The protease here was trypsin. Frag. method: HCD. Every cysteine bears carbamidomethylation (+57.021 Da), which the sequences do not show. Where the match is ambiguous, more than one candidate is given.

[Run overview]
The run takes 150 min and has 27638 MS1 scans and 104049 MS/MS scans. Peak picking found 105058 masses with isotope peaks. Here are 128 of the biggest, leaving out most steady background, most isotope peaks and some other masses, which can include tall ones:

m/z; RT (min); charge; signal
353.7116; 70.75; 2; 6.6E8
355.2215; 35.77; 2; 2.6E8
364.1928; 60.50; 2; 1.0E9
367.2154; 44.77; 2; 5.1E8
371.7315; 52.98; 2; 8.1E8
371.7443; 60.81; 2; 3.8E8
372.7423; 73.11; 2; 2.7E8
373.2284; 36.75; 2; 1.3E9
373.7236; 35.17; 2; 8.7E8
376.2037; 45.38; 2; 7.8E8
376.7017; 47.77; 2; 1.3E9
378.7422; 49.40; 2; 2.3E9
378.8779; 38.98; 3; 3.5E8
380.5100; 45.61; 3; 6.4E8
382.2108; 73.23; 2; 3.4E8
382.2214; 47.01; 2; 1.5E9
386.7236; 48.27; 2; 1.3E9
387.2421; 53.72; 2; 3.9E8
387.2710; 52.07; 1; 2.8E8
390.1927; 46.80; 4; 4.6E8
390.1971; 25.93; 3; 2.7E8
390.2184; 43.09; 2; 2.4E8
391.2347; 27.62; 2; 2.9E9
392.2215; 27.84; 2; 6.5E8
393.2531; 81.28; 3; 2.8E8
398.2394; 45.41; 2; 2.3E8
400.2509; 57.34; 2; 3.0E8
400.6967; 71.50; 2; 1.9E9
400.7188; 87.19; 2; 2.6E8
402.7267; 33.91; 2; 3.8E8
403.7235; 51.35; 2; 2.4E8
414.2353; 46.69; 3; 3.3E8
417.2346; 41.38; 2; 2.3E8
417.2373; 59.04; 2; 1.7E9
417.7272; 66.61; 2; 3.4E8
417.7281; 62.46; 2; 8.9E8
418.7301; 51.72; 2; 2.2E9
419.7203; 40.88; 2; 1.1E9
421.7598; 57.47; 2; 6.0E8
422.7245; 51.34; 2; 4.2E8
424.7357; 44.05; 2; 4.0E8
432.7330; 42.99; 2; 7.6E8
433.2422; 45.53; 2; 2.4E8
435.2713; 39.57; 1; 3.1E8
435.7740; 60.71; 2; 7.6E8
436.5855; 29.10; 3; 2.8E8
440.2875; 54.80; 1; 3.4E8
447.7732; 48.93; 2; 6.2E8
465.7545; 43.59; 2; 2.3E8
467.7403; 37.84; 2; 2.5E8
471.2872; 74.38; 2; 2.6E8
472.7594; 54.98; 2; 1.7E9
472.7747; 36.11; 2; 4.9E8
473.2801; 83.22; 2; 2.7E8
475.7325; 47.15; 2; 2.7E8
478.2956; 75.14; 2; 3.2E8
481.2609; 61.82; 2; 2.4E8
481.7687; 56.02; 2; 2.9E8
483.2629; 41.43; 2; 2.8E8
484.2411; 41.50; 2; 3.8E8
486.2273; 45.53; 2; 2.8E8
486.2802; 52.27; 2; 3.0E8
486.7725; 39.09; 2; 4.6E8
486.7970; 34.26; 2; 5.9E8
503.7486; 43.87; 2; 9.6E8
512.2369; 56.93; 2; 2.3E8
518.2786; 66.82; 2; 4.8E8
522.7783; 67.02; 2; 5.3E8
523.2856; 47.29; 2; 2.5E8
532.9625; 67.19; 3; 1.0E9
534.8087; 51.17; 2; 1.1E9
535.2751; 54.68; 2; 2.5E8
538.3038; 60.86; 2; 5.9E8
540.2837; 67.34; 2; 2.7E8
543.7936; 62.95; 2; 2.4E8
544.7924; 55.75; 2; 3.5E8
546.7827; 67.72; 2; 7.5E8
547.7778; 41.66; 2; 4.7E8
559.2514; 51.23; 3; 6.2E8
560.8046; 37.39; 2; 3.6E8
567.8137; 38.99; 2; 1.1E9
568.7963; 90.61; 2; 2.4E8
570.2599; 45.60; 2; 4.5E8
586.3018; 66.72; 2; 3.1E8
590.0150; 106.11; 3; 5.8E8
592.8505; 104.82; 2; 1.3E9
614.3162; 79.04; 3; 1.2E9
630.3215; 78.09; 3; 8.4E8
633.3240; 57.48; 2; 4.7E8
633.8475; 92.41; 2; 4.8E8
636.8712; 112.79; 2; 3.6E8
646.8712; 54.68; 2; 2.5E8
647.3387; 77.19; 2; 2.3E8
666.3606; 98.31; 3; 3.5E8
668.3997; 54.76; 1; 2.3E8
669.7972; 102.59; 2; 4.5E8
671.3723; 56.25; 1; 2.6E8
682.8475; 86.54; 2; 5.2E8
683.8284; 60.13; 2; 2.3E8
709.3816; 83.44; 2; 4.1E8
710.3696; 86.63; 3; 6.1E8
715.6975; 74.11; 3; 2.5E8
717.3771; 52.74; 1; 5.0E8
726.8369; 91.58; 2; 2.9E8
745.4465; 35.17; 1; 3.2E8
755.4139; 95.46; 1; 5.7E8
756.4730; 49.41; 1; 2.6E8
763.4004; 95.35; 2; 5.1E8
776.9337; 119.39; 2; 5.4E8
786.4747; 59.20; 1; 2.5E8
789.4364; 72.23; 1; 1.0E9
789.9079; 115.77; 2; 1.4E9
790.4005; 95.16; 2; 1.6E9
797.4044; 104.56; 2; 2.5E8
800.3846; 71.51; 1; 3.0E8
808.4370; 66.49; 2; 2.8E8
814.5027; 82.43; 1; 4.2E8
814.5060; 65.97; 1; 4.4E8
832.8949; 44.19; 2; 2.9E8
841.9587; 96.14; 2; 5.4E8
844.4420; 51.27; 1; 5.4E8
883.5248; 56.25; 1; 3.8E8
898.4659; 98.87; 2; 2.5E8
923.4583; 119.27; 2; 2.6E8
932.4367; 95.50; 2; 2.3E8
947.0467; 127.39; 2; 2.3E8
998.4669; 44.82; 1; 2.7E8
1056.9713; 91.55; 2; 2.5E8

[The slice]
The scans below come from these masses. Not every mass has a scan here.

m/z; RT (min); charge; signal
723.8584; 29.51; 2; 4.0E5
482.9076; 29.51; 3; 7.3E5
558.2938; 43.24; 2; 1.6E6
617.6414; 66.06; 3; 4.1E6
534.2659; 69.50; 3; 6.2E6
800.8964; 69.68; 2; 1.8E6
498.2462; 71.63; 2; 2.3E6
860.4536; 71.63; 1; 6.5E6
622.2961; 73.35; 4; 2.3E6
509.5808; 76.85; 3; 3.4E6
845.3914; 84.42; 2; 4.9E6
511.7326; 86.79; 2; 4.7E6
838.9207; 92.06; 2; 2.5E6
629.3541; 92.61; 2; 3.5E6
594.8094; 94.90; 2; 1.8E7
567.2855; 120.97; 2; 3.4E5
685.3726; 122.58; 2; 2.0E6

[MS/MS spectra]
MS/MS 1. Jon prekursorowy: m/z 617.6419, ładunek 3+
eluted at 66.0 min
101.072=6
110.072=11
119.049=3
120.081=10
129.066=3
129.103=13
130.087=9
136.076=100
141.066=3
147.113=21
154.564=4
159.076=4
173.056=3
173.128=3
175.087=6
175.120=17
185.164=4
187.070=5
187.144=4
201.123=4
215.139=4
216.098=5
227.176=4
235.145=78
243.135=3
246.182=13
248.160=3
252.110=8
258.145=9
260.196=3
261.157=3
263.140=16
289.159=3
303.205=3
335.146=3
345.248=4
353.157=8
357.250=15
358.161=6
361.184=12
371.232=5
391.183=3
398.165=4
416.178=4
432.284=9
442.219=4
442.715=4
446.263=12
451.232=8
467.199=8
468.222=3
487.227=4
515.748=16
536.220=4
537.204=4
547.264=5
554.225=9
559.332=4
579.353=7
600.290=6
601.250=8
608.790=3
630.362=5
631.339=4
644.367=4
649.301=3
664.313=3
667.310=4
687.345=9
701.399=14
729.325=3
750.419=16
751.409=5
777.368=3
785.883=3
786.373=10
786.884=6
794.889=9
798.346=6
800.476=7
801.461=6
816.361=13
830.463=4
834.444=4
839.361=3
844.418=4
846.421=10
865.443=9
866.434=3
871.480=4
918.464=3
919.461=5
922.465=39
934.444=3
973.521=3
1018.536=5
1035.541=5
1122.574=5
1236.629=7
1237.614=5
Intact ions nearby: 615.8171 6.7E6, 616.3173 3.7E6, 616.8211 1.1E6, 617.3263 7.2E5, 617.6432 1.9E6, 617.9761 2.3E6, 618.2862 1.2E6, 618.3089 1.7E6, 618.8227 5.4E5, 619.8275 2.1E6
First choice: YVTNHNSLGDGNFSVVK [99%]
Interpreted peaks: imm(H) (110.072), imm(F) (120.081), y1-H2O (129.103), y1-NH3 (130.087), imm(Y) (136.076), y1 (147.113), int GD (173.056), y3++ (173.128), int VT (201.123), int TN (216.098), a2 (235.145), y2 (246.182), int NH (252.110), int SLG (258.145), b2 (263.140), int TNH-H2O (335.146), y3 (345.248), int TNH (353.157), y4 (432.284), int TNHN (467.199), y5 (579.353), y13++ (687.345), b6 (729.325), y7 (750.419), y15-H2O++ (785.883), y15-NH3++ (786.373), y15++ (794.889), b7-H2O (798.346), b7 (816.361), y16++ (844.418), y8 (865.443), y9 (922.465), y10-NH3 (1018.536), y10 (1035.541), y11 (1122.574), y12 (1236.629)

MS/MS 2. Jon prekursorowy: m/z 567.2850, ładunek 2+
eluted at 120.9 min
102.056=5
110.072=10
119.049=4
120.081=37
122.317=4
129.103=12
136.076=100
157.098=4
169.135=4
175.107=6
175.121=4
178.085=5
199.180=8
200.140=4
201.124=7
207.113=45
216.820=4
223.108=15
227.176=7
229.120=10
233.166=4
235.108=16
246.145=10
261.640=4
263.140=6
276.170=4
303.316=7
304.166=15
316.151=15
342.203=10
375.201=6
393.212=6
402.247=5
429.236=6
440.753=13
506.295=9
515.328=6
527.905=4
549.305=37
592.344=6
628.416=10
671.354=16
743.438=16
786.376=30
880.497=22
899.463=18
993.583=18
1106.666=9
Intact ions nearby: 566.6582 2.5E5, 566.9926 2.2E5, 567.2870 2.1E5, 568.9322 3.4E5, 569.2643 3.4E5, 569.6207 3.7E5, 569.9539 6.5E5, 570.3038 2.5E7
First choice: SFLDTFFTR [98%]
Interpreted peaks: imm(F) (120.081), y1 (175.121), a2 (207.113), b2 (235.108), y2 (276.170), y5 (671.354), y6 (786.376), y7 (899.463)

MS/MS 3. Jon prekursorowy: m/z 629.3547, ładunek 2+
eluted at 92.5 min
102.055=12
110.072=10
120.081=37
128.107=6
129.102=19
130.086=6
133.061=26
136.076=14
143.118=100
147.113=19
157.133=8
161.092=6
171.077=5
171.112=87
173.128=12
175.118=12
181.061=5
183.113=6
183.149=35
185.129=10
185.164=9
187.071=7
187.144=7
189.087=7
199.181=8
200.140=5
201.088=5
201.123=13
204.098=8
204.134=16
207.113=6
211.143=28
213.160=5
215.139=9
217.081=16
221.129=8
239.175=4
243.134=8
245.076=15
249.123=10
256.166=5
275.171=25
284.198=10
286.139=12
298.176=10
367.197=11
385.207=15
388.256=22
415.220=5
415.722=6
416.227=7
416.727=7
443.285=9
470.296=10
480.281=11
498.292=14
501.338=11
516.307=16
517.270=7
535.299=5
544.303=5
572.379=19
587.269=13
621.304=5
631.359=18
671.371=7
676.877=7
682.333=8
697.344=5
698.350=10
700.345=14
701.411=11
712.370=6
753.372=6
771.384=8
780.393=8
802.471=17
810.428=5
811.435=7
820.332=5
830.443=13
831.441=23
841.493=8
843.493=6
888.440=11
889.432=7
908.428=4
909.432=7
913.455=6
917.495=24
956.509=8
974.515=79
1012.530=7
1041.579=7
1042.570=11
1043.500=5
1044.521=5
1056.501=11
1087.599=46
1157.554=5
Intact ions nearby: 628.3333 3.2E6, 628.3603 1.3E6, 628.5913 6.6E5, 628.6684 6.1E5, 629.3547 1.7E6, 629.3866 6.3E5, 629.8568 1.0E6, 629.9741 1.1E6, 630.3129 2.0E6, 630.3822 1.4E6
First choice: AVLGDTEALLAGK [99%]
Interpreted peaks: imm(E) (102.055), y1-H2O (129.102), y1-NH3 (130.086), a2 (143.118), y1 (147.113), b2 (171.112), y2 (204.134), y3 (275.171), b3 (284.198), int LGD (286.139), int VLGD (385.207), y4 (388.256), int TEAL (415.220), y5 (501.338), y11-H2O++ (535.299), y11++ (544.303), y6 (572.379), y7 (701.411), y8 (802.471), y9 (917.495), y10-H2O (956.509), y10 (974.515), y11 (1087.599)

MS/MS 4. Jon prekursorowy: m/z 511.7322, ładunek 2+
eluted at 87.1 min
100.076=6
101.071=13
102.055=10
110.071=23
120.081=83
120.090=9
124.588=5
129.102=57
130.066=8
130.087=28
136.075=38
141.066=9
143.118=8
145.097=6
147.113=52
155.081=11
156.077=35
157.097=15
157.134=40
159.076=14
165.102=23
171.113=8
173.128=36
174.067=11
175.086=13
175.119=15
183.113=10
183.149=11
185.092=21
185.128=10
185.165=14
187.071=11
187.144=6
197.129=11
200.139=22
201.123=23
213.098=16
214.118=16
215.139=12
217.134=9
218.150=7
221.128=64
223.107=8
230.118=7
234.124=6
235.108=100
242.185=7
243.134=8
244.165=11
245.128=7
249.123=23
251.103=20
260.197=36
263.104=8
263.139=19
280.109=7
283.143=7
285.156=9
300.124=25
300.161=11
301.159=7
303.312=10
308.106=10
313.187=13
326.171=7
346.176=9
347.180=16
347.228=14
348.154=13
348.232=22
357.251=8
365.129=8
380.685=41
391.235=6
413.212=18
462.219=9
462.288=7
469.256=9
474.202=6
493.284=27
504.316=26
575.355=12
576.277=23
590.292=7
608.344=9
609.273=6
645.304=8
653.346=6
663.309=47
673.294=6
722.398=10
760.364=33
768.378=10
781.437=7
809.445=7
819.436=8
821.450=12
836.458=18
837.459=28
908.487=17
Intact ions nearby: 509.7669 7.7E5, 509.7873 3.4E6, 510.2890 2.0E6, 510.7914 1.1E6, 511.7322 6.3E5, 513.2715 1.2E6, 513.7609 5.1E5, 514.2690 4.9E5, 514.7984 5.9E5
First choice: DFPSYLSGH [99%]
Interpreted peaks: imm(H) (110.071), imm(F) (120.081), imm(Y) (136.075), y1 (156.077), y2 (213.098), a2 (235.108), b2 (263.104), int PSY (348.154), y7++ (380.685), y4 (413.212), y5 (576.277), y6-H2O (645.304), y6 (663.309), y7 (760.364)

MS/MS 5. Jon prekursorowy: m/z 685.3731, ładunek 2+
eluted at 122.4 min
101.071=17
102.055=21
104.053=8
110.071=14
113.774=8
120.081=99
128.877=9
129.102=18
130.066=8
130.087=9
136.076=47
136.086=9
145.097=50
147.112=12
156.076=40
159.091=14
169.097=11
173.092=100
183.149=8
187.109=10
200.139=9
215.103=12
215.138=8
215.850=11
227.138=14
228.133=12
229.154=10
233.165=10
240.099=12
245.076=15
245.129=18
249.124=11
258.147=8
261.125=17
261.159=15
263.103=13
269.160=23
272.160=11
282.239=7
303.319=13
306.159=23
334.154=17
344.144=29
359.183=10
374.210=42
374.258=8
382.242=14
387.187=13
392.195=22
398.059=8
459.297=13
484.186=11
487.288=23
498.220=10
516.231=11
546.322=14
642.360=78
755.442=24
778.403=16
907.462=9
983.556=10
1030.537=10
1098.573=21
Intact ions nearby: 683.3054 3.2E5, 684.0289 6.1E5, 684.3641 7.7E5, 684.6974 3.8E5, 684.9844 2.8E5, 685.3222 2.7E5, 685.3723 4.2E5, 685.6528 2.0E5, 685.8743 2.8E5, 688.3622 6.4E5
First choice: TAVDEVLPYLLH [99%]
Interpreted peaks: imm(E) (102.055), imm(H) (110.071), imm(Y) (136.076), a2 (145.097), y1 (156.076), b2 (173.092), y2 (269.160), b3 (272.160), int VDE (344.144), y3 (382.242), b4 (387.187), int LPYL (487.288), b5-H2O (498.220), b5 (516.231), y5 (642.360), y6 (755.442), y8 (983.556), y9 (1098.573)

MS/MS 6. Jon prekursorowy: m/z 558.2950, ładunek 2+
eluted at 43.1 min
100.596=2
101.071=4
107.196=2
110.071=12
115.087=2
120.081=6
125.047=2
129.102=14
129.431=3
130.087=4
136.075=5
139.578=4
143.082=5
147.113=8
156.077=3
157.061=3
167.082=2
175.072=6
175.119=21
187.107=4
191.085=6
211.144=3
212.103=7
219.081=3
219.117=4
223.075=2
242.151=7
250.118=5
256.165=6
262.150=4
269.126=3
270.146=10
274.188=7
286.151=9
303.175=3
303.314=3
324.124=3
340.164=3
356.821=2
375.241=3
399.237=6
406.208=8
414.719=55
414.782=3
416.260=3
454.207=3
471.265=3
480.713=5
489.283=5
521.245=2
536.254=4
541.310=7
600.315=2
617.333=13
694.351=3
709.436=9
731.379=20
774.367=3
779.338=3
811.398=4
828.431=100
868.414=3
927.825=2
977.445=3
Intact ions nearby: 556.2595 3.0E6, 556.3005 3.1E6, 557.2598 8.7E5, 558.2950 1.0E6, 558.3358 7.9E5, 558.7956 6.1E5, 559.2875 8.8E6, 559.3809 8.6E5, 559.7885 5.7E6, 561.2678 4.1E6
First choice: SSIPNQNLSR [99%]
Interpreted peaks: imm(Q) (101.071), b2-H2O (157.061), b2 (175.072), y1 (175.119), int IP (211.144), int PN (212.103), y2 (262.150), b3-H2O (270.146), int PNQ (340.164), y3 (375.241), y7-NH3++ (406.208), y7++ (414.719), int PNQN (454.207), y8++ (471.265), y4 (489.283), y5-NH3 (600.315), y5 (617.333), y6 (731.379), y7-NH3 (811.398), y7 (828.431)

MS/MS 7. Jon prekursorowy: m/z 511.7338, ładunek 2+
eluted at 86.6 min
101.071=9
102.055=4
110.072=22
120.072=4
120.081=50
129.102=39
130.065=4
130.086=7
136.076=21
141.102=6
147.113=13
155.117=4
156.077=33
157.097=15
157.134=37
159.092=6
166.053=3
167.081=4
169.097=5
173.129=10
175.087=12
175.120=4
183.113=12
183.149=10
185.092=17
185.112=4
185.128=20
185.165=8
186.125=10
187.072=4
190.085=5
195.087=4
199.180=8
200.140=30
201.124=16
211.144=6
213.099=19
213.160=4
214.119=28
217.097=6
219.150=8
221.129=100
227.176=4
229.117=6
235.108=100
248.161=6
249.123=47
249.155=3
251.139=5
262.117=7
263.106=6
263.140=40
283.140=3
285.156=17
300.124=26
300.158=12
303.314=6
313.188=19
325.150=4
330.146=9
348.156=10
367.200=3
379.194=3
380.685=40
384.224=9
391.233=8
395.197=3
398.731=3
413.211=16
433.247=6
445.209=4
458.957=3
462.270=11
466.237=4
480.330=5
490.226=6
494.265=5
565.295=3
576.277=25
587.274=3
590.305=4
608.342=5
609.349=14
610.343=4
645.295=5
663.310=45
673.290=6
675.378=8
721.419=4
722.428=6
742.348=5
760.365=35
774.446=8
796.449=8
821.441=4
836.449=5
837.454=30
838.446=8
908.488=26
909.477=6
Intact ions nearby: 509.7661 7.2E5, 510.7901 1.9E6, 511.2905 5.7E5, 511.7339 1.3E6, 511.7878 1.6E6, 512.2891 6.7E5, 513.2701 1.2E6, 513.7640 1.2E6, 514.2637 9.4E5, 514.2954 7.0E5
Same precursor as scan 4. The peaks in common include that scan's b2, y1, y2, y4, y5, y6, y7 and y7++.
First choice: DFPSYLSGH [99%]
Interpreted peaks: imm(H) (110.072), imm(F) (120.081), imm(Y) (136.076), y1 (156.077), y2-H2O (195.087), y2 (213.099), a2 (235.108), b2 (263.106), int PSY-H2O (330.146), int PSY (348.156), y7++ (380.685), y4 (413.211), y8-H2O++ (445.209), y5 (576.277), y6-H2O (645.295), y6 (663.310), y7-H2O (742.348), y7 (760.365)

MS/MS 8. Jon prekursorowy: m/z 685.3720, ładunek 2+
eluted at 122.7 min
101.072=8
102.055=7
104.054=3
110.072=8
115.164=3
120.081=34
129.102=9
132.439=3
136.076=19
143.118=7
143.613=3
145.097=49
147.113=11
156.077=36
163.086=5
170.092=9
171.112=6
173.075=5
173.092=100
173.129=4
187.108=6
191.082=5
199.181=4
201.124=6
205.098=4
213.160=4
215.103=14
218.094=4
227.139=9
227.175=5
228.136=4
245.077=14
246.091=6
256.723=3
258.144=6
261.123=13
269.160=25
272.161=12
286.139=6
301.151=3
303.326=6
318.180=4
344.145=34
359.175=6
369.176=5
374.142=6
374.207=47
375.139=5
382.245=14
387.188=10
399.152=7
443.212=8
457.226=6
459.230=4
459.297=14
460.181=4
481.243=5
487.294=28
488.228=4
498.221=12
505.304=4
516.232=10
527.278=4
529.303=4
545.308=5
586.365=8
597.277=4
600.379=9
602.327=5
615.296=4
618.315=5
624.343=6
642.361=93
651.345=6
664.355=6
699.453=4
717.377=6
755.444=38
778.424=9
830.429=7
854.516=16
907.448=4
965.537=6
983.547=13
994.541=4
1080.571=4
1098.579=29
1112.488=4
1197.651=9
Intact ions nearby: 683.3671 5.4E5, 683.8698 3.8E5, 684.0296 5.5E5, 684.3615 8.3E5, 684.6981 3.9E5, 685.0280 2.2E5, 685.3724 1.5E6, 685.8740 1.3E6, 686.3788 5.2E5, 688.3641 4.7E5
Same precursor as scan 5 and at about the same time. Shared peaks include that scan's b5, y1, y2, y3, y5, y6, y8 and y9.
First choice: TAVDEVLPYLLH [99%]
Interpreted peaks: imm(E) (102.055), imm(H) (110.072), imm(Y) (136.076), int AV-CO (143.118), a2 (145.097), y1 (156.077), int AV (171.112), b2 (173.092), int VD-CO (187.108), int LL-CO (199.181), int VL (213.160), int VD (215.103), int LL (227.175), int DE (245.077), int PY (261.123), y2 (269.160), b3 (272.161), int AVD (286.139), int VDE (344.145), b4-H2O (369.176), int LPY (374.207), y3 (382.245), b4 (387.188), int VDEV (443.212), int DEVL (457.226), int LPYL (487.294), b5-H2O (498.221), b5 (516.232), y4 (545.308), b6 (615.296), y5 (642.361), y6 (755.444), y7 (854.516), y8-H2O (965.537), y8 (983.547), y9-H2O (1080.571), y9 (1098.579), y10 (1197.651)

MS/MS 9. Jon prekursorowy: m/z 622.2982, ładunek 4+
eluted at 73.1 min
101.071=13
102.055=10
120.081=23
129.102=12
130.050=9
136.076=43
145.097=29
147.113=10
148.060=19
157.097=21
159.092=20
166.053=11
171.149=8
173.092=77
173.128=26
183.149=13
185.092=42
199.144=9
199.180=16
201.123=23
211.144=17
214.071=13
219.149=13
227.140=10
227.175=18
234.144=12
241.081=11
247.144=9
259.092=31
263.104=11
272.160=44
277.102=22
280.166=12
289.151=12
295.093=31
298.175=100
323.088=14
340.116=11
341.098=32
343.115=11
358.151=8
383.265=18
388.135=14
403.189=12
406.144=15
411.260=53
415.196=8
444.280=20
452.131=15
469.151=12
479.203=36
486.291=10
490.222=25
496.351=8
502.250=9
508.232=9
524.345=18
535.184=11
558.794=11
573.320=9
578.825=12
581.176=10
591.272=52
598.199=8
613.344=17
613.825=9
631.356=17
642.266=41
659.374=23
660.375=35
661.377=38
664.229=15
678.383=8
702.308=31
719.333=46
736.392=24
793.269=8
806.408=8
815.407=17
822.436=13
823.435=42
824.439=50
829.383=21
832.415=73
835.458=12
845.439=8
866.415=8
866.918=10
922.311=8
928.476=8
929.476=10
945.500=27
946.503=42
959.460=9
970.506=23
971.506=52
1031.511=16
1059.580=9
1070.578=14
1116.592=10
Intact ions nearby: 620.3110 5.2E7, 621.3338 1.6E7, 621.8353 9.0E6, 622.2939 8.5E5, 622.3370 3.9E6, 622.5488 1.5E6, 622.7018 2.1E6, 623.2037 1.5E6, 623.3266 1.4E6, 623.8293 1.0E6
First choice: SIAAGEHHSLILSQDGDLYSCGR [90%]
Interpreted peaks: imm(Q) (101.071), imm(E) (102.055), imm(Y) (136.076), a2 (173.128), b2 (201.123), b3 (272.160), y4 (479.203), b10++ (502.250), b11++ (558.794), y5 (642.266), b17++ (866.415), b17++ isotope (866.918)

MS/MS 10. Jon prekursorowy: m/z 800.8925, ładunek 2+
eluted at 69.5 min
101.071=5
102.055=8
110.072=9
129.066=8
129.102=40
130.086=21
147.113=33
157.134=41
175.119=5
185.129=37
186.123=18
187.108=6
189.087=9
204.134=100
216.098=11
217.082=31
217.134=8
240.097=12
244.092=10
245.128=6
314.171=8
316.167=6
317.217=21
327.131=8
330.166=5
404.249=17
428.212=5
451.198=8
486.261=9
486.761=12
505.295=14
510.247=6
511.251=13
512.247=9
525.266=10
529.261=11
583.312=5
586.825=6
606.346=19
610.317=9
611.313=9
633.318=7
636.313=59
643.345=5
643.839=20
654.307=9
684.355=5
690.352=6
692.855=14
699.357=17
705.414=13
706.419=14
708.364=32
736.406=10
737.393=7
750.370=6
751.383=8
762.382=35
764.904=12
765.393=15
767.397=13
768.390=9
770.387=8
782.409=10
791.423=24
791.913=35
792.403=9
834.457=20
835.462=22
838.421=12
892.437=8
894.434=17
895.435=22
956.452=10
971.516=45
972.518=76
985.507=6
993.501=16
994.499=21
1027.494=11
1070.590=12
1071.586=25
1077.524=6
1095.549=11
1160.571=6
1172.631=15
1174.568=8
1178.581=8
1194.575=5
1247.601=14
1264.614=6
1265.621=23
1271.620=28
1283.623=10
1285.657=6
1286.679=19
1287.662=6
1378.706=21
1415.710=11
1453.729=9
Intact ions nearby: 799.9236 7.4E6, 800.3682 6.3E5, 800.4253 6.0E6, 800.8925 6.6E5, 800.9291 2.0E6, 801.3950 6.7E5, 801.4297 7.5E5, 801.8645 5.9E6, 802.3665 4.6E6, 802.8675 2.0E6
First choice: SELPFAGHPTIGSCK [99%]
Interpreted peaks: imm(E) (102.055), imm(H) (110.072), y1-H2O (129.102), y1-NH3 (130.086), y1 (147.113), a2 (189.087), b2 (217.082), b3 (330.166), y4 (451.198), b10-H2O++ (510.247), y12++ (636.313), y13++ (692.855), y7 (762.382), y10 (1027.494), y11 (1174.568), y12 (1271.620)
Another precursor seems to contribute: ALENTVHEVTTSIGK (2+), giving b2 (185.129), y2 (204.134), b3 (314.171), y3 (317.217), y4 (404.249), b4 (428.212), y5 (505.295), b5 (529.261), y6 (606.346), y7 (705.414), b7 (765.393), y8 (834.457), b8 (894.434), y9 (971.516), b9 (993.501), y10 (1070.590)

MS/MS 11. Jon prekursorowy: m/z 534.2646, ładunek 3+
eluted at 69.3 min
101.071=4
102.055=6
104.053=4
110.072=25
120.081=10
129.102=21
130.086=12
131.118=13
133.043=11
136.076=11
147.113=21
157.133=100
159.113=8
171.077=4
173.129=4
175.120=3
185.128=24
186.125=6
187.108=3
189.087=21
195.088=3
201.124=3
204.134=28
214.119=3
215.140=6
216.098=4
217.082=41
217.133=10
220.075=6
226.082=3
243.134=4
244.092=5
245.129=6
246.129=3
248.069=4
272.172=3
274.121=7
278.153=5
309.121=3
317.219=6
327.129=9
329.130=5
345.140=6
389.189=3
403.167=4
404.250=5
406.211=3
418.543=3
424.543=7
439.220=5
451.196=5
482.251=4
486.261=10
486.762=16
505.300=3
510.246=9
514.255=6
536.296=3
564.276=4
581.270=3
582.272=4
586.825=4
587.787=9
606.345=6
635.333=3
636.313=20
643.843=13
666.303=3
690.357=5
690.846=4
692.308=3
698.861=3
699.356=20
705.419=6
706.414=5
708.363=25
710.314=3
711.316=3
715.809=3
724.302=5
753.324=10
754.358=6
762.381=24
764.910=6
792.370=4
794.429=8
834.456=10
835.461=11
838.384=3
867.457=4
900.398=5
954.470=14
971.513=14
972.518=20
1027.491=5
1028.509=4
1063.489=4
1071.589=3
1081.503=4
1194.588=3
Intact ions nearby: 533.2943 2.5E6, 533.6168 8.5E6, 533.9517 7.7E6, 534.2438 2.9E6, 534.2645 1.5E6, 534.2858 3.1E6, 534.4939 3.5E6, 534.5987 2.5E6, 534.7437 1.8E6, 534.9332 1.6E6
The same neutral mass as scan 10, in a different charge state and at about the same time. Shared peaks include that scan's b2, y1, y4, y7, y10 and y12++.
First choice: SELPFAGHPTIGSCK [99%]
Interpreted peaks: imm(E) (102.055), imm(H) (110.072), imm(F) (120.081), y1-H2O (129.102), y1-NH3 (130.086), imm(C(cam)) (133.043), y1 (147.113), a2 (189.087), b2 (217.082), y12+++ (424.543), y4 (451.196), b10-H2O++ (510.246), y10++ (514.255), y5 (564.276), y11++ (587.787), y12++ (636.313), y7 (762.381), y10 (1027.491)
Another precursor seems to contribute: ALENTVHEVTTSIGK (3+), giving b2 (185.128), y2 (204.134), y3 (317.219), y4 (404.250), y5 (505.300), y6 (606.345), y8 (834.456), y9 (971.513)

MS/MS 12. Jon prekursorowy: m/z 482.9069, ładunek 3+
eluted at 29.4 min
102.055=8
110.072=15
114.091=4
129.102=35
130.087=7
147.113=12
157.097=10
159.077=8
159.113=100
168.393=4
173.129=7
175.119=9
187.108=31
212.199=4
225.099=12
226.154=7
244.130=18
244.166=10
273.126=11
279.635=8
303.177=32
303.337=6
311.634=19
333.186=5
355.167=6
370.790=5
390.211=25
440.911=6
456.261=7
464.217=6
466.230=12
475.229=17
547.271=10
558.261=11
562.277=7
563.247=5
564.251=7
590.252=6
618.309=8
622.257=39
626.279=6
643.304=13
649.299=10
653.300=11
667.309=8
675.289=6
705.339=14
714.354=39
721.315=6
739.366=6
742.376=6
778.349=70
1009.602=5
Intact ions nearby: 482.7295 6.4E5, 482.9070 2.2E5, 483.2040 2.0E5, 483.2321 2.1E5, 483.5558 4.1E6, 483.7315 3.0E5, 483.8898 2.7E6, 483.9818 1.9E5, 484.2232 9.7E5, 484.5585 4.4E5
First choice: KPSDGTGVSASDTPK [90%]
Interpreted peaks: y1-H2O (129.102), y1-NH3 (130.087), y1 (147.113), b3++ (157.097), b2 (226.154), y2 (244.166), y5 (547.271), y6 (618.309), b7-NH3 (626.279), b7 (643.304), y7 (705.339), b8 (742.376)
Another precursor seems to contribute: SVGVM(+15.99)GDQR (2+), giving y1 (175.119), b2 (187.108), b3 (244.130), y2 (303.177), y4 (475.229), y5 (622.257), y7 (778.349)

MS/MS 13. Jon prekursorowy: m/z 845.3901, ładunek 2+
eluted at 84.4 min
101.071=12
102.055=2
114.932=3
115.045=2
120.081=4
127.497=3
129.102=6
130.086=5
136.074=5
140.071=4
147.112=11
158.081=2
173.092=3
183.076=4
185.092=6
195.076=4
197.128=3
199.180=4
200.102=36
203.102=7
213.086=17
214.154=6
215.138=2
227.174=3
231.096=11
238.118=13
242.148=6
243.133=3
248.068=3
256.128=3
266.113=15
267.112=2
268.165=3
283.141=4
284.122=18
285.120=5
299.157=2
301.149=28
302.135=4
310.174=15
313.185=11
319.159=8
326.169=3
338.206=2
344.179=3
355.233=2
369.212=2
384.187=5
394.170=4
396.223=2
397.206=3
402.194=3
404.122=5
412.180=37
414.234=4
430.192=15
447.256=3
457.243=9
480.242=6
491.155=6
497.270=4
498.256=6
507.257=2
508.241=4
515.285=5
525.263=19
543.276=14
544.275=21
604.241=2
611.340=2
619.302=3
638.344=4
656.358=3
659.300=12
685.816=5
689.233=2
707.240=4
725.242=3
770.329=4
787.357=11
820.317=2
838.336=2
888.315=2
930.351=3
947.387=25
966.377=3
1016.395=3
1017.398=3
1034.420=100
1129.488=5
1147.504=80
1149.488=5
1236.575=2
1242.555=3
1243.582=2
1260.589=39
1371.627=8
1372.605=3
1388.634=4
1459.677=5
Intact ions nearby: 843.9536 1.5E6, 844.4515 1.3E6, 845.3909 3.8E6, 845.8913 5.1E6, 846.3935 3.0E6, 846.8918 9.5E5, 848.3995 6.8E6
First choice: ETAQLLSCQDSFYK [99%]
Interpreted peaks: imm(Q) (101.071), a1 (102.055), imm(F) (120.081), y1-H2O (129.102), y1-NH3 (130.086), imm(Y) (136.074), y1 (147.112), int TA (173.092), int LL-CO (199.180), int AQ (200.102), a2 (203.102), b2-H2O (213.086), int QL-CO (214.154), int LL (227.174), b2 (231.096), int QL (242.148), int SC (248.068), int TAQ-H2O (283.141), b3-H2O (284.122), int TAQ (301.149), b3 (302.135), y2 (310.174), int AQL (313.185), int QLL (355.233), a4 (402.194), int CQD (404.122), b4-H2O (412.180), int TAQL (414.234), b4 (430.192), y3 (457.243), int SCQD (491.155), b5-H2O (525.263), b5 (543.276), y4 (544.275), b6-H2O (638.344), b6 (656.358), y5 (659.300), y11-H2O++ (685.816), y6-NH3 (770.329), y6 (787.357), y7 (947.387), y8-NH3 (1017.398), y8 (1034.420), b10-NH3 (1129.488), y9 (1147.504), y10 (1260.589), y11-NH3 (1371.627), y11 (1388.634), y12 (1459.677)

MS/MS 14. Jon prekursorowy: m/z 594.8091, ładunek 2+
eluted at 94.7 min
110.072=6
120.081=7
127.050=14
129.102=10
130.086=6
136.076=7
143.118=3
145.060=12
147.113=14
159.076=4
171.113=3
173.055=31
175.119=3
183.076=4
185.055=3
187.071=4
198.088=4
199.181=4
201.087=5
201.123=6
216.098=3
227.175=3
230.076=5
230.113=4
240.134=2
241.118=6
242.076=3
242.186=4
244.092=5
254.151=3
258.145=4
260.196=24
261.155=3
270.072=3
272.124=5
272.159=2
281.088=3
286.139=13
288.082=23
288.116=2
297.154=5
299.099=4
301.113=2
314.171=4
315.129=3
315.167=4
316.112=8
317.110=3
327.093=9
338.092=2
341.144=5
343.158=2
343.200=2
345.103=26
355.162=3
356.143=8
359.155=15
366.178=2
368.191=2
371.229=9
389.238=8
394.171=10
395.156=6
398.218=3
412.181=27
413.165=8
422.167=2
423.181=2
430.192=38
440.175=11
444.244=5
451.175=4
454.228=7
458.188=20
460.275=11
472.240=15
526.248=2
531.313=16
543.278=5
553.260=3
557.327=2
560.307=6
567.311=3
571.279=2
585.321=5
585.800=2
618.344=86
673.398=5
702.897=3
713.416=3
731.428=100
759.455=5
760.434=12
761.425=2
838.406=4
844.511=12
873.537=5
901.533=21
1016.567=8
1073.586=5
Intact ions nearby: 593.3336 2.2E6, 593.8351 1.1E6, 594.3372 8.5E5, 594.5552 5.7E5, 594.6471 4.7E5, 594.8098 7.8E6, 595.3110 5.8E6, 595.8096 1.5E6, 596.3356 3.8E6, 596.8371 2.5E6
First choice: (+42.01)-SADLSIGNEIK [90%]
Interpreted peaks: y1-H2O (129.102), y1-NH3 (130.086), y1 (147.113), b2-H2O (183.076), b2 (201.087), y2-H2O (242.186), y2 (260.196), a3 (288.116), b3 (316.112), y3-H2O (371.229), y3 (389.238), y5-NH3 (543.278), y5 (560.307), p-H2O++ (585.800), y6 (673.398), y7 (760.434)

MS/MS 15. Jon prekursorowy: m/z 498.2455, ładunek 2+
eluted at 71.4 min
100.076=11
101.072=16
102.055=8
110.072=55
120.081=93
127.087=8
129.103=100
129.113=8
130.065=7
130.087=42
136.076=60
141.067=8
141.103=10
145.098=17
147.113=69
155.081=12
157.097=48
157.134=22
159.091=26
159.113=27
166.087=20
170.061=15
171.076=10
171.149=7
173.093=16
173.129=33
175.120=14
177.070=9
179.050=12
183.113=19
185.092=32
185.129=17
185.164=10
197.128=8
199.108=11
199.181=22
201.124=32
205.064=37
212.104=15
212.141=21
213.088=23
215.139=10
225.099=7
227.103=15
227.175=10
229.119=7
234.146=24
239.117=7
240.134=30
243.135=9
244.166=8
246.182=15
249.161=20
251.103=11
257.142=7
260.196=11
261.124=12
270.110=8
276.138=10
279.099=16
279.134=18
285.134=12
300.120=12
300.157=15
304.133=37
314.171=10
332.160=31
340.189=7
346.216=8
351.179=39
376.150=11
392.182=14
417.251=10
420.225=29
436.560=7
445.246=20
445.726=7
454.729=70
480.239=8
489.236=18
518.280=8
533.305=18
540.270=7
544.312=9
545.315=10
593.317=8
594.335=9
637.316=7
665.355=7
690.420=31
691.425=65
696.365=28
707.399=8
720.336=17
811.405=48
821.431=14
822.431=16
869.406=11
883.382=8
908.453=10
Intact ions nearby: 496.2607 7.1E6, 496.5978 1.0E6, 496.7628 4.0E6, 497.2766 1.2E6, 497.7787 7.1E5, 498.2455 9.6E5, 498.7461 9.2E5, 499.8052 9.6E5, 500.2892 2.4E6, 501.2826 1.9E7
First choice: SPDYLWSK [99%]
Interpreted peaks: y1-H2O (129.103), y1-NH3 (130.087), imm(Y) (136.076), y1 (147.113), a2 (157.097), imm(W) (159.091), b2 (185.092), y2 (234.146), b3 (300.120), int PDY (376.150), int DYL (392.182), y3 (420.225), y7-H2O++ (445.726), y7++ (454.729), p-H2O++ (489.236), y4 (533.305), y5 (696.365), y6 (811.405), y7 (908.453)

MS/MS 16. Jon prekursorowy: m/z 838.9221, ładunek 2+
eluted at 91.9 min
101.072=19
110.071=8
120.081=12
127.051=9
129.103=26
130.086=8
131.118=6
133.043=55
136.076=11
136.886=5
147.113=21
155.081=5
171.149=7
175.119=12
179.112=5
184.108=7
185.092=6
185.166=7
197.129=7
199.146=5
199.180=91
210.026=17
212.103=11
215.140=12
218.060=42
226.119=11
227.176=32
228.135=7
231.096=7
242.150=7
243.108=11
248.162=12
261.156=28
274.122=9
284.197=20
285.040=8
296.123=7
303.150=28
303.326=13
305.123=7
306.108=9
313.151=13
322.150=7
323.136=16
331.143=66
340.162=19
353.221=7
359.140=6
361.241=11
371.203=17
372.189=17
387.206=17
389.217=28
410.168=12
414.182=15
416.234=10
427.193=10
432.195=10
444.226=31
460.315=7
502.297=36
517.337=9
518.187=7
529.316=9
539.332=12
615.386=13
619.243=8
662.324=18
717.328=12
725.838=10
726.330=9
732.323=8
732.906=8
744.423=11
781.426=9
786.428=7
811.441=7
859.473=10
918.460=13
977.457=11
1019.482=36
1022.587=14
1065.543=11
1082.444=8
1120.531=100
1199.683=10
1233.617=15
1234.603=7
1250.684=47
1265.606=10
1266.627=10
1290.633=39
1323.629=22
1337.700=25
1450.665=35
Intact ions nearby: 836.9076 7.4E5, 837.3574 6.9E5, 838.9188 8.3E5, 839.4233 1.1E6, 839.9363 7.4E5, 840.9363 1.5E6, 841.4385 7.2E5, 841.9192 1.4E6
First choice: LICGITCDELLQNK [99%]
Interpreted peaks: imm(Q) (101.072), y1-H2O (129.103), y1-NH3 (130.086), imm(C(cam)) (133.043), y1 (147.113), a2 (199.180), b2 (227.176), y2 (261.156), int ICG (331.143), y3-H2O (371.203), y3-NH3 (372.189), b3 (387.206), y3 (389.217), a4 (416.234), int CGIT (432.195), b4 (444.226), y4 (502.297), y5 (615.386), y12-NH3++ (717.328), y12++ (725.838), y6 (744.423), y8 (1019.482), y9 (1120.531), y10 (1233.617), y11 (1290.633), y12 (1450.665)

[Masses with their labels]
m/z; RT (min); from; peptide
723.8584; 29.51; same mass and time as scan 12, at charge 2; KPSDGTGVSASDTPK
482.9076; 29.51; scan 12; KPSDGTGVSASDTPK
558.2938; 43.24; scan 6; SSIPNQNLSR
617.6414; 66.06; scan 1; YVTNHNSLGDGNFSVVK
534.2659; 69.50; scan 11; SELPFAGHPTIGSCK
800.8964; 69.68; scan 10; SELPFAGHPTIGSCK
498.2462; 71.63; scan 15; SPDYLWSK
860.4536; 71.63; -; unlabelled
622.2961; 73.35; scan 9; SIAAGEHHSLILSQDGDLYSCGR
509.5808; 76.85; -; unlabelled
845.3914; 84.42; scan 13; ETAQLLSCQDSFYK
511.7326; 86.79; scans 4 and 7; DFPSYLSGH
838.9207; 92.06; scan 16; LICGITCDELLQNK
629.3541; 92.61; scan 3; AVLGDTEALLAGK
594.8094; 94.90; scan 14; (+42.01)-SADLSIGNEIK
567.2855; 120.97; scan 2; SFLDTFFTR
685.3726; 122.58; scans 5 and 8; TAVDEVLPYLLH